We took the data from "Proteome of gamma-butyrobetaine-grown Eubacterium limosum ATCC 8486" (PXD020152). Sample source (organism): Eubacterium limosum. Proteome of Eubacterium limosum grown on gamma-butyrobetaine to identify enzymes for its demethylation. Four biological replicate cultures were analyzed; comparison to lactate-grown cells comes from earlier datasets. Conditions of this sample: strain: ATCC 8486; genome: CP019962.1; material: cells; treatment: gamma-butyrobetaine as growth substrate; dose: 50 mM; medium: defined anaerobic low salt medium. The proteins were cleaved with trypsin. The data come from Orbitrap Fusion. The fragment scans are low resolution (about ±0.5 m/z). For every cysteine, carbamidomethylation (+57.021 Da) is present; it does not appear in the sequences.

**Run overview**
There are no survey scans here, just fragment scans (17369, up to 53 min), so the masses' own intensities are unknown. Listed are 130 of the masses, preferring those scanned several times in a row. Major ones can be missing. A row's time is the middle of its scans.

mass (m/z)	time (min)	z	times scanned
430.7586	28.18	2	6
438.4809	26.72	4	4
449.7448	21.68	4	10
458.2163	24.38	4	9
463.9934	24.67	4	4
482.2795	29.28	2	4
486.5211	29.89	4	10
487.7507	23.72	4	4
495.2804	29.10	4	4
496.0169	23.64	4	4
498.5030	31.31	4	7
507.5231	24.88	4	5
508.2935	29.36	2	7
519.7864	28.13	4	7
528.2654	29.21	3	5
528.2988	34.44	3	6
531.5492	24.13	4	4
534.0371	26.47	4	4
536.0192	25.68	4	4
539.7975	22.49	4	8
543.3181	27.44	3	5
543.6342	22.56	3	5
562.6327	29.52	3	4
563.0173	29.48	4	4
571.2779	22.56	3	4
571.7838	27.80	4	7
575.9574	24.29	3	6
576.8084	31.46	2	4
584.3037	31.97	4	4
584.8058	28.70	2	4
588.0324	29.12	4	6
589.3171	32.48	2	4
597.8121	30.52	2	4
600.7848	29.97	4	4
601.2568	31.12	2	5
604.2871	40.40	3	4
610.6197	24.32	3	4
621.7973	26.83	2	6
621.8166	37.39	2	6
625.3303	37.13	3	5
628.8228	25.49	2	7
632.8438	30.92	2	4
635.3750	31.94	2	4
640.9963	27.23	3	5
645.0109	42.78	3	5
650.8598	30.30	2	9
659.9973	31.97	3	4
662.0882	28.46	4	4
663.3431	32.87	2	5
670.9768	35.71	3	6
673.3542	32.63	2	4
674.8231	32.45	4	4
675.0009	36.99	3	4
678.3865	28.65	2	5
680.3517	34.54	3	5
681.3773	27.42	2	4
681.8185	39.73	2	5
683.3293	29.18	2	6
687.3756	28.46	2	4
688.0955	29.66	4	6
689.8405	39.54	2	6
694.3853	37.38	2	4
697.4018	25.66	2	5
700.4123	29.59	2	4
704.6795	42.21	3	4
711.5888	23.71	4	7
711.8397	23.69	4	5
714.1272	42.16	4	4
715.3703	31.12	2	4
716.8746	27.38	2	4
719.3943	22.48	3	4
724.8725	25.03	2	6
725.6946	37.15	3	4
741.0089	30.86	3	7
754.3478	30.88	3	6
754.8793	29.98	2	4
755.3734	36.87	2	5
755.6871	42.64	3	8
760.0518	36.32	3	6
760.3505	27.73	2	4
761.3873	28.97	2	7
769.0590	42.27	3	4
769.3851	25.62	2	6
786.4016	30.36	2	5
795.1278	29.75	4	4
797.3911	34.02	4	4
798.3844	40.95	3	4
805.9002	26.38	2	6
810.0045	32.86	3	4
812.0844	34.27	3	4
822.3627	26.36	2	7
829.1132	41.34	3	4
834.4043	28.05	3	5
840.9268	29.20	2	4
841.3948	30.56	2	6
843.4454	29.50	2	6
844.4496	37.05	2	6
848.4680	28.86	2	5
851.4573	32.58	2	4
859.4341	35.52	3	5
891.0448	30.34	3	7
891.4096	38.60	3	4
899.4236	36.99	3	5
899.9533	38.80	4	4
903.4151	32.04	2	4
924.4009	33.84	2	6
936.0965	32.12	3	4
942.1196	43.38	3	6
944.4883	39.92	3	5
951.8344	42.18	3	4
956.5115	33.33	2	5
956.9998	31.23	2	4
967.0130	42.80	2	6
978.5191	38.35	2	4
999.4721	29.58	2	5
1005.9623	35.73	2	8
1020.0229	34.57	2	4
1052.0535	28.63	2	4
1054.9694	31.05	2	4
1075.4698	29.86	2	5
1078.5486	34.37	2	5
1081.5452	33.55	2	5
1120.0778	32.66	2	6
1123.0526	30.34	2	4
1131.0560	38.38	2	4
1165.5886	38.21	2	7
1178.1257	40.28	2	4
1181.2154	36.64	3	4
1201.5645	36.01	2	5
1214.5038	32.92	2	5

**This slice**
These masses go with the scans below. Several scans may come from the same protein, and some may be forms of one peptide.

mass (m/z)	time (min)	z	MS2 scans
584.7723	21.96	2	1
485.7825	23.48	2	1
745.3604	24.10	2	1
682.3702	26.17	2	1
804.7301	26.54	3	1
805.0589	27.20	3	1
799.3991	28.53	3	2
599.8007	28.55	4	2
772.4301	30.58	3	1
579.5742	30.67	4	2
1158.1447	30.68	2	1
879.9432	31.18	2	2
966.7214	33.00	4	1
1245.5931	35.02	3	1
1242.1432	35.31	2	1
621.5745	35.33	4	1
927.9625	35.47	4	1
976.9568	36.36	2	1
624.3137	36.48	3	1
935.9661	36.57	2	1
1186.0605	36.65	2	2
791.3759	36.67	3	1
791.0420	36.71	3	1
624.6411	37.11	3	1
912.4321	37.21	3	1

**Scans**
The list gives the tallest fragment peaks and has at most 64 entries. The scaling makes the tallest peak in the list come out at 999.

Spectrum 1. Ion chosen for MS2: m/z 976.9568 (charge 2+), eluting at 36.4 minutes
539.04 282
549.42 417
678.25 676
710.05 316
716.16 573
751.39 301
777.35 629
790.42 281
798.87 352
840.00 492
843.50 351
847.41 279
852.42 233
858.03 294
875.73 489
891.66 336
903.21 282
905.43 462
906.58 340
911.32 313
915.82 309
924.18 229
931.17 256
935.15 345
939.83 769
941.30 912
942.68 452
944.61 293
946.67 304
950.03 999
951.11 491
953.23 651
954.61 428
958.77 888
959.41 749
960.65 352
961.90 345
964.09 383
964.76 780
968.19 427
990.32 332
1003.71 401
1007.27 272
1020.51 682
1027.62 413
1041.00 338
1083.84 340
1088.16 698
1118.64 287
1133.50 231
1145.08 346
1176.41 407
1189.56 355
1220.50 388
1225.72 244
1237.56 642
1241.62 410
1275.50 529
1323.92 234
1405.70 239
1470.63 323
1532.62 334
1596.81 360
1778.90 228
Plausible peptides:
  DAAVFTQSLDQVEQDMR (firm, 99%)
Annotation: 549.42 (y4), 678.25 (y5), 777.35 (y6), 905.43 (y7), 1020.51 (y8), 1133.50 (y9), 1220.50 (y10), 1596.81 (y13), 798.87 (y13++), 1176.41 (b11), 1275.50 (b12), 1532.62 (b14), 1778.90 (b16), 968.19 (parent-H2O++), 906.58 (y7 isotope)

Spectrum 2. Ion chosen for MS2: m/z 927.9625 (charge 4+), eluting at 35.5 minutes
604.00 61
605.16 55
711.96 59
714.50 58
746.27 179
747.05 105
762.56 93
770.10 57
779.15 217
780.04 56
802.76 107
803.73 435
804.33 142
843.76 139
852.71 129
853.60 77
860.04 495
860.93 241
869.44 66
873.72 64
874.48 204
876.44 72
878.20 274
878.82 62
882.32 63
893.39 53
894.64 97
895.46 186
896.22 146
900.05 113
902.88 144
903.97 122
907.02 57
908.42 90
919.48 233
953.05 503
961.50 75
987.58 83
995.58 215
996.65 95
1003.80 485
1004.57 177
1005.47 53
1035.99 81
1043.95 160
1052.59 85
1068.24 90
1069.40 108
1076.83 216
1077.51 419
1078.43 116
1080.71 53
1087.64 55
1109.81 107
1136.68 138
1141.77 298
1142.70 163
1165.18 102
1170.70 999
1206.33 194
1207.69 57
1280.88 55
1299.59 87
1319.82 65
Plausible peptides:
  SITFNKPM[Oxidation]FSEEEFTDALNAQDLQVGVHGVQLK (good, 90%)
Annotation: 803.73 (y15++), 860.04 (y16++), 895.46 (y17++), 953.05 (y18++), 1003.80 (y19++), 1077.51 (y20++), 1141.77 (y21++), 1206.33 (y22++), 1087.64 (y29+++), 1170.70 (y31+++), 714.50 (b12++), 779.15 (b13++), 852.71 (b14++), 902.88 (b15++), 1052.59 (b18++), 1109.81 (b19++)

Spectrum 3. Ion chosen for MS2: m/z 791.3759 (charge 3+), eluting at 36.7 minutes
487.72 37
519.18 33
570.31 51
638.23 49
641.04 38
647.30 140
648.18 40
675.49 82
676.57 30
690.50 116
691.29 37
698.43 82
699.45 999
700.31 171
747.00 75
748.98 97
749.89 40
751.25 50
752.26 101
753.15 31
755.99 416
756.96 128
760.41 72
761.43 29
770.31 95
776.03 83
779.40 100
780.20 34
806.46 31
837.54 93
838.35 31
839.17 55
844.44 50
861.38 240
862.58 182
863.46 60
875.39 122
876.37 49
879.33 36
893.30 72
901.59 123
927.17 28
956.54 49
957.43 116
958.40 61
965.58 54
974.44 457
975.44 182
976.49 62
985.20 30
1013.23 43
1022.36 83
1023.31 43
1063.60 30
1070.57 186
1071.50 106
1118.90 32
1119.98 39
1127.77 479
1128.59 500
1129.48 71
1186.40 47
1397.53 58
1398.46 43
Plausible peptides:
  INDVQQYLPDYFDIKDGDNV selected as M+1 (firm, 99%)
Annotation: 519.18 (y5), 647.30 (y6), 760.41 (y7), 875.39 (y8), 1022.36 (y9), 1397.53 (y12), 699.45 (y12++), 755.99 (y13++), 837.54 (y14++), 901.59 (y15++), 965.58 (y16++), 570.31 (b5), 698.43 (b6), 861.38 (b7), 974.44 (b8), 1186.40 (b10), 675.49 (b11++), 748.98 (b12++), 806.46 (b13++), 927.17 (b15++), 1070.57 (b18++), 1127.77 (b19++), 690.50 (y12-H2O++), 844.44 (b7-NH3), 957.43 (b8-NH3), 648.18 (y6 isotope), 761.43 (y7 isotope), 876.37 (y8 isotope), 958.40 (b8-NH3 isotope), 975.44 (b8 isotope), 1023.31 (y9 isotope), 1398.46 (y12 isotope)

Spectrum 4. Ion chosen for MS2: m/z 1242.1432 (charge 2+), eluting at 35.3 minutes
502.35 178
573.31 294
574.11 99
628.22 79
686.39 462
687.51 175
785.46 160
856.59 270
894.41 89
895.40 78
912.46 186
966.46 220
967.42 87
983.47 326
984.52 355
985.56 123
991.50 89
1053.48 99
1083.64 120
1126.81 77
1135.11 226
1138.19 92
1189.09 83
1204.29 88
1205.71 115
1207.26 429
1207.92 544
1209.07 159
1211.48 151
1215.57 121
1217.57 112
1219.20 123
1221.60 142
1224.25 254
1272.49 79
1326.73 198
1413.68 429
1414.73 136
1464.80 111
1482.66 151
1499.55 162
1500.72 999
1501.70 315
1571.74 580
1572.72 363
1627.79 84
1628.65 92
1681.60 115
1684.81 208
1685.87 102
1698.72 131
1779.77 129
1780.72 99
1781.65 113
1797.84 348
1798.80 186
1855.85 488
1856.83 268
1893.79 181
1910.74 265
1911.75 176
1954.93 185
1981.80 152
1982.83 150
Plausible peptides:
  VDGQEVGNLASSDQVQAVIAGAINK (firm, 99%)
Annotation: 502.35 (y5), 573.31 (y6), 686.39 (y7), 785.46 (y8), 856.59 (y9), 984.52 (y10), 1083.64 (y11), 1211.48 (y12), 1326.73 (y13), 1413.68 (y14), 1500.72 (y15), 1571.74 (y16), 1684.81 (y17), 1855.85 (y19), 1954.93 (y20), 1135.11 (y23++), 628.22 (b6), 912.46 (b9), 983.47 (b10), 1272.49 (b13), 1499.55 (b15), 1627.79 (b16), 1698.72 (b17), 1797.84 (b18), 1910.74 (b19), 1981.80 (b20), 894.41 (b9-H2O), 1053.48 (b11-NH3), 1681.60 (b17-NH3), 1779.77 (b18-H2O), 1893.79 (b19-NH3), 966.46 (b10-NH3 or y10-H2O), 1482.66 (b15-NH3 or y15-H2O), 574.11 (y6 isotope), 687.51 (y7 isotope), 985.56 (y10 isotope), 1414.73 (y14 isotope), 1501.70 (y15 isotope), 1572.72 (y16 isotope), 1628.65 (b16 isotope), 1685.87 (y17 isotope), 1856.83 (y19 isotope), 1911.75 (b19 isotope), 1982.83 (b20 isotope)

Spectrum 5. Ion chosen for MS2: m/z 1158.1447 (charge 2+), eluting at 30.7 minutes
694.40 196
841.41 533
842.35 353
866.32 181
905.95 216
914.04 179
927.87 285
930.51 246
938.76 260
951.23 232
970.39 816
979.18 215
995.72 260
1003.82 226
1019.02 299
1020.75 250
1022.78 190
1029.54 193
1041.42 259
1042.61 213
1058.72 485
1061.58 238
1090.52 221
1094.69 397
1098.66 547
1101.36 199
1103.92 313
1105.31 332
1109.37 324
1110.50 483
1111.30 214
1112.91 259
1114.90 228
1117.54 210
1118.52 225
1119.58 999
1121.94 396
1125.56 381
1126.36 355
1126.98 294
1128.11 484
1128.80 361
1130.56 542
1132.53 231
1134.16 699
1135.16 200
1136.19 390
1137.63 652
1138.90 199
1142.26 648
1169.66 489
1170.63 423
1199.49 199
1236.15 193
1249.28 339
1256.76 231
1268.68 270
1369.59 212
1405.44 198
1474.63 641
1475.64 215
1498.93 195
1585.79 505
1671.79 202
Plausible peptides:
  VVSETTLSETVAKEPVAQIVSK (firm, 99%)
Annotation: 841.41 (y8), 970.39 (y9), 1098.66 (y10), 1169.66 (y11), 1268.68 (y12), 1369.59 (y13), 1498.93 (y14), 1585.79 (y15), 951.23 (y18++), 1474.63 (b14), 1029.54 (b10-H2O), 1199.49 (b12-H2O), 842.35 (y8 isotope), 1170.63 (y11 isotope), 1475.64 (b14 isotope)

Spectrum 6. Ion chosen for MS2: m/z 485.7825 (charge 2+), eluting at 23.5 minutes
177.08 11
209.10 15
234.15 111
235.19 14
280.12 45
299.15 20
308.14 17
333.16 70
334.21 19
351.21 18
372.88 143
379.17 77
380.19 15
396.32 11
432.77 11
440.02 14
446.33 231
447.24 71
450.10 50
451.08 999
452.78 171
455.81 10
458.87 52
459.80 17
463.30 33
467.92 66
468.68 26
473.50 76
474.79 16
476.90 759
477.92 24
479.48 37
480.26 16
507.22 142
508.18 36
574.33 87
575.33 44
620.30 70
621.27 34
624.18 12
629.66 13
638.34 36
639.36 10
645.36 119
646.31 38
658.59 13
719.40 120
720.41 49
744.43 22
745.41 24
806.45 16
Plausible peptides:
  EPVAQIVSK (firm, 99%)
Annotation: 234.15 (y2), 333.16 (y3), 446.33 (y4), 574.33 (y5), 645.36 (y6), 744.43 (y7), 372.88 (y7++), 638.34 (b6), 379.17 (b4-H2O), 507.22 (b5-H2O), 620.30 (b6-H2O), 719.40 (b7-H2O), 476.90 (parent-H2O++), 380.19 (b4-H2O isotope), 447.24 (y4 isotope), 575.33 (y5 isotope), 639.36 (b6 isotope), 646.31 (y6 isotope)

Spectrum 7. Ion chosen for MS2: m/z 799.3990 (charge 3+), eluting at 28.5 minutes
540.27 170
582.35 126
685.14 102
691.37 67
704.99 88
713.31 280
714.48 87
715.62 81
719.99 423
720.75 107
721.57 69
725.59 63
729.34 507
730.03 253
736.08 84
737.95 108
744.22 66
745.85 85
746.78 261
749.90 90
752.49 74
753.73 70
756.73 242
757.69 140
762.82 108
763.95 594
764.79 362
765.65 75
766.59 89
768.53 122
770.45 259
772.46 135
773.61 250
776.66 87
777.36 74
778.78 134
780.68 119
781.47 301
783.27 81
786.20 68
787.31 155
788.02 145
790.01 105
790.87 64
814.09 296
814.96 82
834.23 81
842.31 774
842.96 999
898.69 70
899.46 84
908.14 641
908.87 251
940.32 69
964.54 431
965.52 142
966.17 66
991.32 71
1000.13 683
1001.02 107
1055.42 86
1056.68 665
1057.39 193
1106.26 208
Plausible peptides:
  GQVIALMGSTGNSTGPHSHFEIR (firm, 99%)
Annotation: 691.37 (y12++), 719.99 (y13++), 814.09 (y15++), 842.31 (y16++), 908.14 (y17++), 964.54 (y18++), 1000.13 (y19++), 1056.68 (y20++), 1106.26 (y21++), 582.35 (b6), 713.31 (b7), 752.49 (b8-H2O), 940.32 (b10-H2O), 770.45 (b8 or y14++), 714.48 (b7 isotope)

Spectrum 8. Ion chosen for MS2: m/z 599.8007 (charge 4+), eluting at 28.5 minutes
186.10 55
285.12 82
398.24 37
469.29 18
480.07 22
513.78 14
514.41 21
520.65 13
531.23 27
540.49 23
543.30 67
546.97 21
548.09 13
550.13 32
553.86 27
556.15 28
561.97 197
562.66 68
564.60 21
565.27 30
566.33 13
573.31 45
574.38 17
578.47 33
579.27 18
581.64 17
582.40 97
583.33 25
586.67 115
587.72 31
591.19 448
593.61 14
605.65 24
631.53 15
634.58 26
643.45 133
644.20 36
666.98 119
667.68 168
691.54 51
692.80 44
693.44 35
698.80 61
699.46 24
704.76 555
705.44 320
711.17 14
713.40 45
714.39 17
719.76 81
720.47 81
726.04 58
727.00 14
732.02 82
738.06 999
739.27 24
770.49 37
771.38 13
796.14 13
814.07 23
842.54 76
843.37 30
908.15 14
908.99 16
The same neutral mass as scan 7, at another charge and at about the same time. Shared peaks include that scan's b6, b7, y12++, y13++, y15++ and y16++.
Plausible peptides:
  GQVIALMGSTGNSTGPHSHFEIR (firm, 99%)
Annotation: 591.19 (y10++), 691.54 (y12++), 719.76 (y13++), 814.07 (y15++), 842.54 (y16++), 561.97 (y16+++), 643.45 (y18+++), 666.98 (y19+++), 704.76 (y20+++), 738.06 (y21+++), 186.10 (b2), 285.12 (b3), 398.24 (b4), 469.29 (b5), 582.40 (b6), 713.40 (b7), 732.02 (y21-H2O+++ or y21-NH3+++), 583.33 (b6 isotope), 714.39 (b7 isotope)

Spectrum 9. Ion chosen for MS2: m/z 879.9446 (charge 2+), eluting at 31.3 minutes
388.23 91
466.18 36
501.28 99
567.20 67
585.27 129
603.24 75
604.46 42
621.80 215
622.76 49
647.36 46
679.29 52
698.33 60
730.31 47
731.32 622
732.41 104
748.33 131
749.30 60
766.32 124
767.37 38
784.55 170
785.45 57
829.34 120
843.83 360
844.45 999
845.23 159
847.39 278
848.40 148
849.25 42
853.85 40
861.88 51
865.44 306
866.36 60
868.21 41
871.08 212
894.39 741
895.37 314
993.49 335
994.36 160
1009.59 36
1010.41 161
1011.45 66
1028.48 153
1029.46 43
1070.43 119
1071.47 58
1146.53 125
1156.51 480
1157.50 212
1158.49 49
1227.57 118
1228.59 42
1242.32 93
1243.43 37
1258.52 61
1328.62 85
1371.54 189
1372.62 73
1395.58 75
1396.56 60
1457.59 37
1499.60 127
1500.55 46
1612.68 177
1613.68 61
Plausible peptides:
  TSIETAYVYN[Deamidated]DIQIK (good, 95%)
Annotation: 388.23 (y3), 501.28 (y4), 731.32 (y6), 894.39 (y7), 993.49 (y8), 1156.51 (y9), 1227.57 (y10), 1328.62 (y11), 1457.59 (y12), 829.34 (y14++), 603.24 (b6), 766.32 (b7), 865.44 (b8), 1028.48 (b9), 1258.52 (b11), 1371.54 (b12), 1499.60 (b13), 1612.68 (b14), 585.27 (b6-H2O), 748.33 (b7-H2O), 847.39 (b8-H2O), 1010.41 (b9-H2O), 871.08 (parent-H2O++), 732.41 (y6 isotope), 767.37 (b7 isotope), 848.40 (b8-H2O isotope), 866.36 (b8 isotope), 895.37 (y7 isotope), 994.36 (y8 isotope), 1029.46 (b9 isotope), 1157.50 (y9 isotope), 1228.59 (y10 isotope), 1372.62 (b12 isotope), 1500.55 (b13 isotope), 1613.68 (b14 isotope)

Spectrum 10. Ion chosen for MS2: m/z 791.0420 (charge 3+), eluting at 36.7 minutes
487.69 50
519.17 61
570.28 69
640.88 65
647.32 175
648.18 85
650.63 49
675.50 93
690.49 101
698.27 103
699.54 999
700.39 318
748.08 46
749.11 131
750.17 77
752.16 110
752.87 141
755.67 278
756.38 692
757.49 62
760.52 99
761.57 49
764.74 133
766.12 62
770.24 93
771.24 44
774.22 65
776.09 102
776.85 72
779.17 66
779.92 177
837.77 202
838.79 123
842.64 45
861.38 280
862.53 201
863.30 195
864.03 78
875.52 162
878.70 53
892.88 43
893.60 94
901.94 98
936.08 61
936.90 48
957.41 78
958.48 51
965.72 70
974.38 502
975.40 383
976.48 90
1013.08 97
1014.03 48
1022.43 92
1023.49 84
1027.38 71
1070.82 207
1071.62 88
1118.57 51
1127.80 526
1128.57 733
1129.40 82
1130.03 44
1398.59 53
Plausible peptides:
  INDVQQYLPDYFDIKDGDNV (firm, 99%)
Annotation: 519.17 (y5), 647.32 (y6), 760.52 (y7), 875.52 (y8), 1022.43 (y9), 699.54 (y12++), 755.67 (y13++), 837.77 (y14++), 965.72 (y16++), 570.28 (b5), 698.27 (b6), 861.38 (b7), 974.38 (b8), 675.50 (b11++), 749.11 (b12++), 1013.08 (b17++), 1070.82 (b18++), 1127.80 (b19++), 690.49 (y12-H2O++), 1118.57 (b19-H2O++), 648.18 (y6 isotope), 761.57 (y7 isotope), 975.40 (b8 isotope)

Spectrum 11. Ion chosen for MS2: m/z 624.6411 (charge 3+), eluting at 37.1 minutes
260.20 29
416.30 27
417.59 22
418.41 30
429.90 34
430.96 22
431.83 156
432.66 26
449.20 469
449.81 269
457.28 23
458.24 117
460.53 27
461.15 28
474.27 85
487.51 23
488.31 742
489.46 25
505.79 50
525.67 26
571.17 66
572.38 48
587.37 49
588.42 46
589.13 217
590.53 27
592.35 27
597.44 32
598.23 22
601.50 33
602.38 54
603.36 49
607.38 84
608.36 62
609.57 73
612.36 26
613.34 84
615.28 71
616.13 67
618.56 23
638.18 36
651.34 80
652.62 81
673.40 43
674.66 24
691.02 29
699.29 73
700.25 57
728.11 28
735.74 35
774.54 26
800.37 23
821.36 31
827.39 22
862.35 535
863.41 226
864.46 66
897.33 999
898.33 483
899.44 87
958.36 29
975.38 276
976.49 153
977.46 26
Plausible peptides:
  IN[Deamidated]DVQQYLPDYFDIK (fair, 65%)
  INDVQ[Deamidated]QYLPDYFDIK (speculative, 25%)
  another sequence or form (speculative, 10%)
These differ only in where the modification sits.
Annotation (best match): 260.20 (y2), 800.37 (y6), 897.33 (y7), 449.20 (y7++), 505.79 (y8++), 587.37 (y9++), 651.34 (y10++), 571.17 (b5), 699.29 (b6), 862.35 (b7), 431.83 (b7++), 975.38 (b8), 488.31 (b8++), 898.33 (y7 isotope), 976.49 (b8 isotope)

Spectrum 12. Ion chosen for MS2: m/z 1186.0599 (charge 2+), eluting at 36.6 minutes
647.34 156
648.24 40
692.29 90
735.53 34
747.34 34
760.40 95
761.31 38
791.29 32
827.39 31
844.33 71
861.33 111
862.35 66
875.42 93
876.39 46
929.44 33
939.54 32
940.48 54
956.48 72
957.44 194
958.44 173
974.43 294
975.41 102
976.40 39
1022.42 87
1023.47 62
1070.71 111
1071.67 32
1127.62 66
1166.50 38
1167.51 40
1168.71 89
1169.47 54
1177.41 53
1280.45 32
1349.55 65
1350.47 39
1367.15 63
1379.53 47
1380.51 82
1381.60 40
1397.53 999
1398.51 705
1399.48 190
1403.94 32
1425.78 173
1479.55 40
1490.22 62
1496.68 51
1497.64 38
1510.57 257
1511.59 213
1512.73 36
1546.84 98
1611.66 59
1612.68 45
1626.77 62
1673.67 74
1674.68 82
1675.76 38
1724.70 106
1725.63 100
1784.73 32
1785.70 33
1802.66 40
The same neutral mass as scan 10, at another charge and at about the same time. Recurring here: scan 10's b7, b8, b18++, y6, y7, y8 and y9.
Plausible peptides:
  INDVQQYLPDYFDIKDGDNV (firm, 99%)
Annotation: 647.34 (y6), 760.40 (y7), 875.42 (y8), 1022.42 (y9), 1397.53 (y12), 1510.57 (y13), 1673.67 (y14), 861.33 (b7), 974.43 (b8), 1349.55 (b11), 1496.68 (b12), 1611.66 (b13), 1724.70 (b14), 1070.71 (b18++), 1167.51 (y10-H2O), 1379.53 (y12-H2O), 1380.51 (y12-NH3), 1784.73 (y15-NH3), 844.33 (b7-NH3), 957.44 (b8-NH3), 1479.55 (b12-NH3), 648.24 (y6 isotope), 761.31 (y7 isotope), 862.35 (b7 isotope), 876.39 (y8 isotope), 975.41 (b8 isotope), 1023.47 (y9 isotope), 1350.47 (b11 isotope), 1381.60 (y12-NH3 isotope), 1398.51 (y12 isotope), 1497.64 (b12 isotope), 1511.59 (y13 isotope), 1612.68 (b13 isotope), 1674.68 (y14 isotope), 1725.63 (b14 isotope), 1785.70 (y15-NH3 isotope)

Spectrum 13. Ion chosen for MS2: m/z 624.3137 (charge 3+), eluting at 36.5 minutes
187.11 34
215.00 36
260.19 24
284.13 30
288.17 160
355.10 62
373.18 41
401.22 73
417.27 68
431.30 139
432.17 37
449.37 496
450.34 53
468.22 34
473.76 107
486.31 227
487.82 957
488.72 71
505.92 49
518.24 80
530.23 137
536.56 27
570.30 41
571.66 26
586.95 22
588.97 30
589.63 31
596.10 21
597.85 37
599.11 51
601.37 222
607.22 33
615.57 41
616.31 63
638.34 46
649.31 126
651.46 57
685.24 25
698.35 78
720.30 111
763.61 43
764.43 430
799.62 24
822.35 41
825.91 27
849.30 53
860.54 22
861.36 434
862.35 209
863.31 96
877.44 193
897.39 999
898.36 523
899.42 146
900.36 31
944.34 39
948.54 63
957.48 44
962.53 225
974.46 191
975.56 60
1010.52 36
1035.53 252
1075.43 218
Against scan 10, this peptide measures about 500.18 Da lighter. The peaks in common include that scan's b5, b6, b7 and b8. Shifted by that mass, divided by the ion's charge: that scan's y7 to 260.19 (y2 here), y12++ to 449.37 (y7++ here), y13++ to 505.92 (y8++ here).
Plausible peptides:
  INDVQQYLPDYFDIK (firm, 99%)
Annotation: 260.19 (y2), 685.24 (y5), 897.39 (y7), 449.37 (y7++), 1010.52 (y8), 505.92 (y8++), 651.46 (y10++), 764.43 (y12++), 822.35 (y13++), 570.30 (b5), 698.35 (b6), 861.36 (b7), 431.30 (b7++), 974.46 (b8), 487.82 (b8++), 862.35 (b7 isotope), 898.36 (y7 isotope), 975.56 (b8 isotope)

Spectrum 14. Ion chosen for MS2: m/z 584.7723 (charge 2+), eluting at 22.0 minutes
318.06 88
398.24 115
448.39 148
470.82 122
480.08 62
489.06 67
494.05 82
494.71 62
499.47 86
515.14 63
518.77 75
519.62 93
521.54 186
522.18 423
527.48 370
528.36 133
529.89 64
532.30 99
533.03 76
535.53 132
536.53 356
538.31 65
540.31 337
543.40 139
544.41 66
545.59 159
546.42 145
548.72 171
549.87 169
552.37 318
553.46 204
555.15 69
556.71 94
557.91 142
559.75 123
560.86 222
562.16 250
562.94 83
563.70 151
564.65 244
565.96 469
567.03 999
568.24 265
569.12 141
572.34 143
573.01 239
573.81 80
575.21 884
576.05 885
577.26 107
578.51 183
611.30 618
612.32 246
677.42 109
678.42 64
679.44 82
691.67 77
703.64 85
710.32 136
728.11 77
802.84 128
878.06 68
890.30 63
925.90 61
Plausible peptides:
  EVETVYEDGK (good, 90%)
Annotation: 448.39 (y4), 611.30 (y5), 710.32 (y6), 470.82 (y8++), 540.31 (b5-H2O), 576.05 (parent-H2O++), 612.32 (y5 isotope)

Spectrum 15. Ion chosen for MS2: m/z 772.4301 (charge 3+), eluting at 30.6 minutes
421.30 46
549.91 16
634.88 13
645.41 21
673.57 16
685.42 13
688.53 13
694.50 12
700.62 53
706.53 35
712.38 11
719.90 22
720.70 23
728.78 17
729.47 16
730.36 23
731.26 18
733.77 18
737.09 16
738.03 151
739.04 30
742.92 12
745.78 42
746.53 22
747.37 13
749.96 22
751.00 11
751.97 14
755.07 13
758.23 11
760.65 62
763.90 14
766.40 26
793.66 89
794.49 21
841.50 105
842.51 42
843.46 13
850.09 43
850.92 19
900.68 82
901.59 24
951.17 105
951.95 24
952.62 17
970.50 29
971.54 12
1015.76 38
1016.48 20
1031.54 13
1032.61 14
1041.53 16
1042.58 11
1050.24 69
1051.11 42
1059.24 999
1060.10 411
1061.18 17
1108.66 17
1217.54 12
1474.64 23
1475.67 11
The same neutral mass as scan 5, at another charge and at about the same time. The peaks in common include scan 5's b14, y8, y9 and y18++.
Plausible peptides:
  VVSETTLSETVAKEPVAQIVSK (firm, 99%)
Annotation: 645.41 (y6), 841.50 (y8), 421.30 (y8++), 970.50 (y9), 749.96 (y14++), 793.66 (y15++), 850.09 (y16++), 900.68 (y17++), 951.17 (y18++), 1015.76 (y19++), 1059.24 (y20++), 706.53 (y20+++), 730.36 (b7), 1474.64 (b14), 738.03 (b14++), 1050.24 (y20-H2O++), 766.40 (parent-H2O+++), 842.51 (y8 isotope), 971.54 (y9 isotope), 1475.67 (b14 isotope)

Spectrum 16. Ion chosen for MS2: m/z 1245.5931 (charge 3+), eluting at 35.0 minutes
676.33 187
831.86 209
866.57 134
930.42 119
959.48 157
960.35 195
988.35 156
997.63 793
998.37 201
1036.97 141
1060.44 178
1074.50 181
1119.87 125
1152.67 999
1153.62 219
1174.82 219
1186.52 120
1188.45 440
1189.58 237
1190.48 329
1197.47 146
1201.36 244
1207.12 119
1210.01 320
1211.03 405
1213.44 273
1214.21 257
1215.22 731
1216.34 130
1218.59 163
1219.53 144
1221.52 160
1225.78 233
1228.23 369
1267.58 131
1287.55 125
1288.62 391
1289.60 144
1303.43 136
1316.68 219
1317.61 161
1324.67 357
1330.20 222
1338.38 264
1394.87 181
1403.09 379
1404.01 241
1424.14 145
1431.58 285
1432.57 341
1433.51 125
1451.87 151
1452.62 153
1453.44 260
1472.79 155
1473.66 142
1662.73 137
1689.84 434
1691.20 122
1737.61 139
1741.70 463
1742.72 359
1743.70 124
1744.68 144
Plausible peptides:
  EDIPFQTVEQEDPNVYVDQTVVTQQGVN[Deamidated]GELDK (fair, 70%)
  another sequence or form (speculative, 30%)
Annotation: 676.33 (y6), 960.35 (y9), 1288.62 (y12), 866.57 (y16++), 997.63 (y18++), 1152.67 (y21++), 1210.01 (y22++), 1403.09 (y25++), 930.42 (b8), 1316.68 (b11), 1431.58 (b12), 1741.70 (b15), 1060.44 (b18++), 1174.82 (b20++), 1215.22 (b21-H2O++), 1452.62 (y26++ or b25++), 1289.60 (y12 isotope), 1317.61 (b11 isotope), 1742.72 (b15 isotope)

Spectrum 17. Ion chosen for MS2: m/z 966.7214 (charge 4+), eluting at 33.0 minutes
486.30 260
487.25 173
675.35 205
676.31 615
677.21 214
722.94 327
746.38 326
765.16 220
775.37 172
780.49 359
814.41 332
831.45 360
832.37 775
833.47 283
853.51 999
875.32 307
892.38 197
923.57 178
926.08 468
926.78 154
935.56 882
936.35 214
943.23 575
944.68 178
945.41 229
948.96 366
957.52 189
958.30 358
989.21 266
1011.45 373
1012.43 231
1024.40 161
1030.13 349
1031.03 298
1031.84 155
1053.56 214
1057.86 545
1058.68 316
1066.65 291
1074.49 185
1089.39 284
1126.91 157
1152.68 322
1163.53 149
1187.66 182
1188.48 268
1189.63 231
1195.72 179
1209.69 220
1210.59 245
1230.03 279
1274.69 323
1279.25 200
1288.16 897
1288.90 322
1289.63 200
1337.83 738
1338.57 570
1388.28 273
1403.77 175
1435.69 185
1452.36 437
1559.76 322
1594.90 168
Plausible peptides:
  KEDIPFQTVEQEDPNVYVDQTVVTQQGVN[Deamidated]GELDK selected as M+1 (good, 90%)
Annotation: 676.31 (y6), 775.37 (y7), 832.37 (y8), 1152.68 (y21++), 1274.69 (y23++), 1338.57 (y24++), 486.30 (b4), 1187.66 (b10), 722.94 (b12++), 1559.76 (b13), 780.49 (b13++), 935.56 (b16++), 1066.65 (b18++), 1188.48 (b20++), 1288.16 (b22++), 1337.83 (b23++), 1388.28 (b24++), 1452.36 (b25++), 1279.25 (b22-H2O++), 677.21 (y6 isotope), 833.47 (y8 isotope)

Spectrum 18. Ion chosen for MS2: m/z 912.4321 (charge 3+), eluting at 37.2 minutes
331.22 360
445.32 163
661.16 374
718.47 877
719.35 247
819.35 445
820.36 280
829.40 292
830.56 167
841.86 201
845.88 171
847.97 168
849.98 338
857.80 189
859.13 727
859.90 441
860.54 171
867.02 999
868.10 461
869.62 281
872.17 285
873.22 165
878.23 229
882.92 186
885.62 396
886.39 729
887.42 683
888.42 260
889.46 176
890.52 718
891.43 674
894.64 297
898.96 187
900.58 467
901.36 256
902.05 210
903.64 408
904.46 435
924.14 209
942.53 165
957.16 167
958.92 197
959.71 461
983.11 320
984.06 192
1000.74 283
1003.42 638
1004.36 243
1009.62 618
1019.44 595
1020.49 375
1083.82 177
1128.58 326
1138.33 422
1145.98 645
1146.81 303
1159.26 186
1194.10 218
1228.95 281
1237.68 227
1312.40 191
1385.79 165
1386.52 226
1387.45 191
Plausible peptides:
  NFSIDDLVDPTACANVLATGN[Deamidated]TNPSK (fair, 75%)
  NFSIDDLVDPTACANVLATGNTN[Deamidated]PSK (speculative, 10%)
  another sequence or form (speculative, 15%)
These differ only in where the modification sits.
Annotation (best match): 331.22 (y3), 445.32 (y4), 661.16 (y6), 718.47 (y7), 819.35 (y8), 890.52 (y9), 1003.42 (y10), 859.13 (y17++), 1237.68 (y24++), 904.46 (b8), 1019.44 (b9), 867.02 (b16++), 958.92 (b18++), 1009.62 (b19++), 1145.98 (b22++), 957.16 (y19-H2O++), 886.39 (b8-H2O), 1000.74 (b19-H2O++), 1194.10 (y23++ or b23-H2O++), 719.35 (y7 isotope), 820.36 (y8 isotope), 1004.36 (y10 isotope), 1020.49 (b9 isotope)

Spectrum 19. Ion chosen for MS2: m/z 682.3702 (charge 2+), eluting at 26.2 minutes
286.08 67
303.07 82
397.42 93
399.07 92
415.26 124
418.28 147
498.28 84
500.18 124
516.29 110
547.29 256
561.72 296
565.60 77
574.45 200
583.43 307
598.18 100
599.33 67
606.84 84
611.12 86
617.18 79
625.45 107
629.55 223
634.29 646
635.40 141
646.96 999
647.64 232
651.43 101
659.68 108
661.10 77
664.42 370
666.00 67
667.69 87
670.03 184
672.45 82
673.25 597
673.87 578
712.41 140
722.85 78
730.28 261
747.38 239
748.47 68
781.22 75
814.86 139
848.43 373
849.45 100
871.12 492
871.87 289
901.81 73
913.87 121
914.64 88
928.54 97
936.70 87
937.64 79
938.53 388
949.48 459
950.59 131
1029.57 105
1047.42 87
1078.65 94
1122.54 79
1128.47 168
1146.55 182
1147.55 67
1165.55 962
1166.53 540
Against scan 5, this peptide measures about 951.55 Da lighter. Shifted by that mass: that scan's y13 to 418.28 (y4 here), y14 to 547.29 (y5 here), y15 to 634.29 (y6 here).
Plausible peptides:
  VVSETTLSETVAK (firm, 99%)
Annotation: 418.28 (y4), 547.29 (y5), 634.29 (y6), 747.38 (y7), 848.43 (y8), 949.48 (y9), 1078.65 (y10), 1165.55 (y11), 583.43 (y11++), 286.08 (b3), 415.26 (b4), 516.29 (b5), 730.28 (b7), 1047.42 (b10), 1146.55 (b11), 498.28 (b5-H2O), 712.41 (b7-H2O), 1029.57 (b10-H2O), 1128.47 (b11-H2O), 673.25 (parent-H2O++), 635.40 (y6 isotope), 748.47 (y7 isotope), 849.45 (y8 isotope), 950.59 (y9 isotope), 1166.53 (y11 isotope)

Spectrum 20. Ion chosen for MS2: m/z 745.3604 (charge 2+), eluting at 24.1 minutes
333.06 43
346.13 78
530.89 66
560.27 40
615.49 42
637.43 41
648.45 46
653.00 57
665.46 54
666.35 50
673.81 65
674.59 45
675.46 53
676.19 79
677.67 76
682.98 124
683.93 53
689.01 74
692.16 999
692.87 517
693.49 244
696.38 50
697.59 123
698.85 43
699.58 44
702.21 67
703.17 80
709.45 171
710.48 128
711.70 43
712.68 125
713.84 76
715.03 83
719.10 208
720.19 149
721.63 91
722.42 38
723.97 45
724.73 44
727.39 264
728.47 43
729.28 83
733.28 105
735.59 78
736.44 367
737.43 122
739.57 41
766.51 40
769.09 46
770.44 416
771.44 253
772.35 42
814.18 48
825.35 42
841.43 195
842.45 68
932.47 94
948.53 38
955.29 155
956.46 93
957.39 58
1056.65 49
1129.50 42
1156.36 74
Plausible peptides:
  SEESTN[Deamidated]APIQVASR (fair, 70%)
  another sequence or form (speculative, 30%)
Annotation: 333.06 (y3), 560.27 (y5), 770.44 (y7), 841.43 (y8), 346.13 (b3), 692.87 (y13-H2O++), 702.21 (b7-H2O), 703.17 (b7-NH3), 1129.50 (a11), 736.44 (parent-H2O++), 771.44 (y7 isotope), 842.45 (y8 isotope)

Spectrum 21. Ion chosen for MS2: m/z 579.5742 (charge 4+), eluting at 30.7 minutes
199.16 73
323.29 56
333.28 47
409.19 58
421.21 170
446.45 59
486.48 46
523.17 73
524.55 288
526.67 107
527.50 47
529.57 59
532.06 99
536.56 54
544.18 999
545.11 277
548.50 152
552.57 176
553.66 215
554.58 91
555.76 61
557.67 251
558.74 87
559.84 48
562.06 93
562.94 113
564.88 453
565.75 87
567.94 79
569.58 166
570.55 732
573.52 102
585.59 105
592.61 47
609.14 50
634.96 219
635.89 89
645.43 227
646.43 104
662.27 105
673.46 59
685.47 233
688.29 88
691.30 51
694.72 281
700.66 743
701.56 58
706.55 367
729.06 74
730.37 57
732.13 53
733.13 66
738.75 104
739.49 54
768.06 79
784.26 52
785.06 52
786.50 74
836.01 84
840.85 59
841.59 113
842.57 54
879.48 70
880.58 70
The same neutral mass as scan 15, at another charge and at about the same time. The peaks in common include that scan's b7, y6, y8 and y20+++.
Plausible peptides:
  VVSETTLSETVAKEPVAQIVSK (firm, 99%)
Annotation: 333.28 (y3), 446.45 (y4), 645.43 (y6), 841.59 (y8), 585.59 (y11++), 634.96 (y12++), 685.47 (y13++), 706.55 (y20+++), 199.16 (b2), 730.37 (b7), 673.46 (b13++), 786.50 (b15++), 836.01 (b16++), 564.88 (b11-H2O++), 646.43 (y6 isotope), 842.57 (y8 isotope)

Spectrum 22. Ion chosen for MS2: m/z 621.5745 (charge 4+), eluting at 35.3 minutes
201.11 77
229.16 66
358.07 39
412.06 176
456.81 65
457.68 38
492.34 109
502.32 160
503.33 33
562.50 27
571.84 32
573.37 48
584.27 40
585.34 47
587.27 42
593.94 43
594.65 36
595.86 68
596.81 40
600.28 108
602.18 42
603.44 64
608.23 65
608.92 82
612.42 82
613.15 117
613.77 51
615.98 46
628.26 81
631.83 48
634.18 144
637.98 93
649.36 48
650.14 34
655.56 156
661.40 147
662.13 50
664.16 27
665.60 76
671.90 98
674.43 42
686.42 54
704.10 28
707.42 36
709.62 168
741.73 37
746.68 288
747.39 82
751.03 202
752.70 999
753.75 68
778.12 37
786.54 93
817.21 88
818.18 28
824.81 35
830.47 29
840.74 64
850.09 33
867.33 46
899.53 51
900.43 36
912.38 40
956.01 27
The same neutral mass as scan 4, in a different charge state and at about the same time. Shared peaks include scan 4's b6, b9, y5, y6 and y7.
Plausible peptides:
  VDGQEVGNLASSDQVQAVIAGAINK (good, 90%)
Annotation: 502.32 (y5), 573.37 (y6), 686.42 (y7), 707.42 (y14++), 751.03 (y15++), 786.54 (y16++), 628.26 (b6), 912.38 (b9), 600.28 (a6), 503.33 (y5 isotope)

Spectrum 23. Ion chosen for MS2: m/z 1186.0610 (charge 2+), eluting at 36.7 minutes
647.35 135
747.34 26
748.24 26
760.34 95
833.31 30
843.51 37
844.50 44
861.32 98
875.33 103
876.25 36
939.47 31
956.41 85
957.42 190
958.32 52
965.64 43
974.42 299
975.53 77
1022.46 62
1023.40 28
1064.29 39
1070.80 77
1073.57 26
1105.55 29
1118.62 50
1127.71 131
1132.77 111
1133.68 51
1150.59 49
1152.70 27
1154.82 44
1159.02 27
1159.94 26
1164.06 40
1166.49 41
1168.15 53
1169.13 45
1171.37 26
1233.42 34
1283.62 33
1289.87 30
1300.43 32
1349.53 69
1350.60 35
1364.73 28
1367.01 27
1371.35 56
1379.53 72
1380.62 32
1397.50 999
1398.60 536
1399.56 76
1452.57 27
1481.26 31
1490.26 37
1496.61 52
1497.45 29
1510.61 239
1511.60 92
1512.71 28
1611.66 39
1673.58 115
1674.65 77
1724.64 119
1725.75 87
Same precursor as scan 12 and at about the same time. Shared peaks include scan 12's b14, y6, y7, y8, y9, y12, y13 and y14.
Plausible peptides:
  INDVQQYLPDYFDIKDGDNV (firm, 99%)
Annotation: 647.35 (y6), 760.34 (y7), 875.33 (y8), 1022.46 (y9), 1300.43 (y11), 1397.50 (y12), 1510.61 (y13), 1673.58 (y14), 861.32 (b7), 974.42 (b8), 1349.53 (b11), 1496.61 (b12), 1611.66 (b13), 1724.64 (b14), 1127.71 (b19++), 1379.53 (y12-H2O), 956.41 (b8-H2O), 957.42 (b8-NH3), 833.31 (a7), 876.25 (y8 isotope), 958.32 (b8-NH3 isotope), 975.53 (b8 isotope), 1023.40 (y9 isotope), 1350.60 (b11 isotope), 1380.62 (y12-H2O isotope), 1398.60 (y12 isotope), 1497.45 (b12 isotope), 1511.60 (y13 isotope), 1674.65 (y14 isotope), 1725.75 (b14 isotope)

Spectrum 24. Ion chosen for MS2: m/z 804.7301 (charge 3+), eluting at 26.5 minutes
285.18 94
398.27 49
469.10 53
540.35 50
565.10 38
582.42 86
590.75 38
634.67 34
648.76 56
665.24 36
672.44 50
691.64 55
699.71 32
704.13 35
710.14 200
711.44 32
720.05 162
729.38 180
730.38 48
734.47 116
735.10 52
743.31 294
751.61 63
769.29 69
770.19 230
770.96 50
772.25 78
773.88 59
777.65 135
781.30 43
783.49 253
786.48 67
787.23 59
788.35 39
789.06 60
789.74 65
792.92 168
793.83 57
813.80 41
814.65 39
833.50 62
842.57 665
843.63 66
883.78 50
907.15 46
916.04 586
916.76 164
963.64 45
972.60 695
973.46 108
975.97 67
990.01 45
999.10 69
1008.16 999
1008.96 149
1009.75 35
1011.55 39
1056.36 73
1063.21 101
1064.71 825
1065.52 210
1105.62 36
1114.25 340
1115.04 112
Against scan 7, the neutral mass is about 15.99 Da heavier. Recurring here: scan 7's b6, y13++ and y16++. Moved by the same mass, divided by the ion's charge: that scan's b7 to 729.38, y17++ to 916.04, y18++ to 972.60, y19++ to 1008.16, y20++ to 1064.71.
Plausible peptides:
  GQVIALM[Oxidation]GSTGNSTGPHSHFEIR (firm, 99%)
Annotation: 720.05 (y13++), 842.57 (y16++), 916.04 (y17++), 972.60 (y18++), 1008.16 (y19++), 1064.71 (y20++), 710.14 (y20+++), 1114.25 (y21++), 743.31 (y21+++), 285.18 (b3), 398.27 (b4), 582.42 (b6), 729.38 (b7), 786.48 (b8), 1063.21 (b21++), 730.38 (b7 isotope)

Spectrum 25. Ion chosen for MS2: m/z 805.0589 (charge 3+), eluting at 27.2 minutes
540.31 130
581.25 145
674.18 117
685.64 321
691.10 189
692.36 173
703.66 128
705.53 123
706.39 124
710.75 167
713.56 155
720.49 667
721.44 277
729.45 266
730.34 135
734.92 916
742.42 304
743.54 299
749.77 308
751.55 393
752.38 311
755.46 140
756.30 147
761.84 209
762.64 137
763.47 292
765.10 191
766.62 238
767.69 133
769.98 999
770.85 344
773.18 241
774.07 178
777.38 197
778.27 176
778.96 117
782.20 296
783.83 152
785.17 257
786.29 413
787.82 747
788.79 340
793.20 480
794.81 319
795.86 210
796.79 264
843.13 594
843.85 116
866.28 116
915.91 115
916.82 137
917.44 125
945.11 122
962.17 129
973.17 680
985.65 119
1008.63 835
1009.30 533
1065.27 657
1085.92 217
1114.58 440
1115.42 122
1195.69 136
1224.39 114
Relative to scan 24, this peptide measures about 0.99 Da heavier. Shared peaks include scan 24's b7, y13++, y19++ and y21++.
Plausible peptides:
  GQVIALM[Oxidation]GSTGN[Deamidated]STGPHSHFEIR (good, 85%)
  another sequence or form (speculative, 15%)
Annotation: 720.49 (y13++), 843.13 (y16++), 973.17 (y18++), 1008.63 (y19++), 1065.27 (y20++), 1114.58 (y21++), 729.45 (b7), 786.29 (y22+++ or b8), 730.34 (b7 isotope)

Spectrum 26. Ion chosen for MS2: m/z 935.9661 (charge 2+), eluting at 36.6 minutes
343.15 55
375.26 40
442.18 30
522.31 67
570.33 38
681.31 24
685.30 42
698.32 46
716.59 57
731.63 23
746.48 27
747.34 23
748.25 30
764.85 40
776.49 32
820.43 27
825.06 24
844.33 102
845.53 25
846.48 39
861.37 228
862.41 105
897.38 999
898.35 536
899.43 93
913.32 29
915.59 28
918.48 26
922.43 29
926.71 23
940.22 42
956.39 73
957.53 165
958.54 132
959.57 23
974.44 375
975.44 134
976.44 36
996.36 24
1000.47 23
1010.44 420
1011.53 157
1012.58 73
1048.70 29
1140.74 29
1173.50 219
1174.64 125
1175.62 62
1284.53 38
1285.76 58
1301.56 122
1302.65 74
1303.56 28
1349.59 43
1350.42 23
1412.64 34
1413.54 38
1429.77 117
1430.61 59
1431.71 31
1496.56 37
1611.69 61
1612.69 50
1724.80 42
Same neutral mass as scan 13, at another charge and at about the same time. Shared peaks include that scan's b5, b6, b7, b8, y5, y7, y8 and y12++.
Plausible peptides:
  INDVQQYLPDYFDIK (firm, 99%)
Annotation: 375.26 (y3), 522.31 (y4), 685.30 (y5), 897.38 (y7), 1010.44 (y8), 1173.50 (y9), 1301.56 (y10), 1429.77 (y11), 764.85 (y12++), 343.15 (b3), 442.18 (b4), 570.33 (b5), 698.32 (b6), 861.37 (b7), 974.44 (b8), 1349.59 (b11), 1496.56 (b12), 1611.69 (b13), 1724.80 (b14), 1284.53 (y10-NH3), 1412.64 (y11-NH3), 681.31 (b6-NH3), 844.33 (b7-NH3), 956.39 (b8-H2O), 957.53 (b8-NH3), 845.53 (b7-NH3 isotope), 862.41 (b7 isotope), 898.35 (y7 isotope), 975.44 (b8 isotope), 1011.53 (y8 isotope), 1174.64 (y9 isotope), 1302.65 (y10 isotope), 1350.42 (b11 isotope), 1430.61 (y11 isotope), 1612.69 (b13 isotope)

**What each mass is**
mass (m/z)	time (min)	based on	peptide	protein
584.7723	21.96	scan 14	EVETVYEDGK	Peptidoglycan DD-metalloendopeptidase family protein (A0AAC9W375)
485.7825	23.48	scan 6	EPVAQIVSK	Peptidoglycan DD-metalloendopeptidase family protein (A0AAC9W375)
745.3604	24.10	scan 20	SEESTN[Deamidated]APIQVASR (uncertain)	Peptidoglycan DD-metalloendopeptidase family protein (A0AAC9W375), if the peptide is right
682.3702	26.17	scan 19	VVSETTLSETVAK	Peptidoglycan DD-metalloendopeptidase family protein (A0AAC9W375)
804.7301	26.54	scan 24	GQVIALM[Oxidation]GSTGNSTGPHSHFEIR	Peptidoglycan DD-metalloendopeptidase family protein (A0AAC9W375)
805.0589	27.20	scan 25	GQVIALM[Oxidation]GSTGN[Deamidated]STGPHSHFEIR	Peptidoglycan DD-metalloendopeptidase family protein (A0AAC9W375)
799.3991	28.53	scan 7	GQVIALMGSTGNSTGPHSHFEIR	Peptidoglycan DD-metalloendopeptidase family protein (A0AAC9W375)
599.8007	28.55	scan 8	GQVIALMGSTGNSTGPHSHFEIR	Peptidoglycan DD-metalloendopeptidase family protein (A0AAC9W375)
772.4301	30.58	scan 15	VVSETTLSETVAKEPVAQIVSK	Peptidoglycan DD-metalloendopeptidase family protein (A0AAC9W375)
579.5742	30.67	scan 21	VVSETTLSETVAKEPVAQIVSK	Peptidoglycan DD-metalloendopeptidase family protein (A0AAC9W375)
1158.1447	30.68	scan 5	VVSETTLSETVAKEPVAQIVSK	Peptidoglycan DD-metalloendopeptidase family protein (A0AAC9W375)
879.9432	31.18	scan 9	TSIETAYVYN[Deamidated]DIQIK	Peptidoglycan DD-metalloendopeptidase family protein (A0AAC9W375)
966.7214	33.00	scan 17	KEDIPFQTVEQEDPNVYVDQTVVTQQGVN[Deamidated]GELDK selected as M+1	Peptidoglycan DD-metalloendopeptidase family protein (A0AAC9W375)
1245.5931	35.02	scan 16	EDIPFQTVEQEDPNVYVDQTVVTQQGVN[Deamidated]GELDK (uncertain)	Peptidoglycan DD-metalloendopeptidase family protein (A0AAC9W375), if the peptide is right
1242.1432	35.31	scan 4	VDGQEVGNLASSDQVQAVIAGAINK	Peptidoglycan DD-metalloendopeptidase family protein (A0AAC9W375)
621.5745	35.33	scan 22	VDGQEVGNLASSDQVQAVIAGAINK	Peptidoglycan DD-metalloendopeptidase family protein (A0AAC9W375)
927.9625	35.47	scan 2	SITFNKPM[Oxidation]FSEEEFTDALNAQDLQVGVHGVQLK	Peptidoglycan DD-metalloendopeptidase family protein (A0AAC9W375)
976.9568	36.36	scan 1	DAAVFTQSLDQVEQDMR	Peptidoglycan DD-metalloendopeptidase family protein (A0AAC9W375)
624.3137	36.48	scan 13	INDVQQYLPDYFDIK	Peptidoglycan DD-metalloendopeptidase family protein (A0AAC9W375)
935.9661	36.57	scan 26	INDVQQYLPDYFDIK	Peptidoglycan DD-metalloendopeptidase family protein (A0AAC9W375)
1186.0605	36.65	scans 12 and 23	INDVQQYLPDYFDIKDGDNV	Peptidoglycan DD-metalloendopeptidase family protein (A0AAC9W375)
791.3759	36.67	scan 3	INDVQQYLPDYFDIKDGDNV selected as M+1	Peptidoglycan DD-metalloendopeptidase family protein (A0AAC9W375)
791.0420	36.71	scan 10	INDVQQYLPDYFDIKDGDNV	Peptidoglycan DD-metalloendopeptidase family protein (A0AAC9W375)
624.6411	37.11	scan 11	IN[Deamidated]DVQQYLPDYFDIK (site uncertain)	Peptidoglycan DD-metalloendopeptidase family protein (A0AAC9W375)
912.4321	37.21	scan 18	NFSIDDLVDPTACANVLATGN[Deamidated]TNPSK (site uncertain)	Peptidoglycan DD-metalloendopeptidase family protein (A0AAC9W375)

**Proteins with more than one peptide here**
- Scans 1, 2, 3, 4, 5, 6, 7, 8, 9, 10, 11, 12, 13, 14, 15, 17, 18, 19, 21, 22, 23, 24, 25 and 26: 13 peptides of Peptidoglycan DD-metalloendopeptidase family protein (B2M23_13030, A0AAC9W375). These scans cover residues 54-70, 73-87, 89-146, 171-196, 268-333 and 432-474 of its 474 residues. Scans 16 and 20 may belong here too.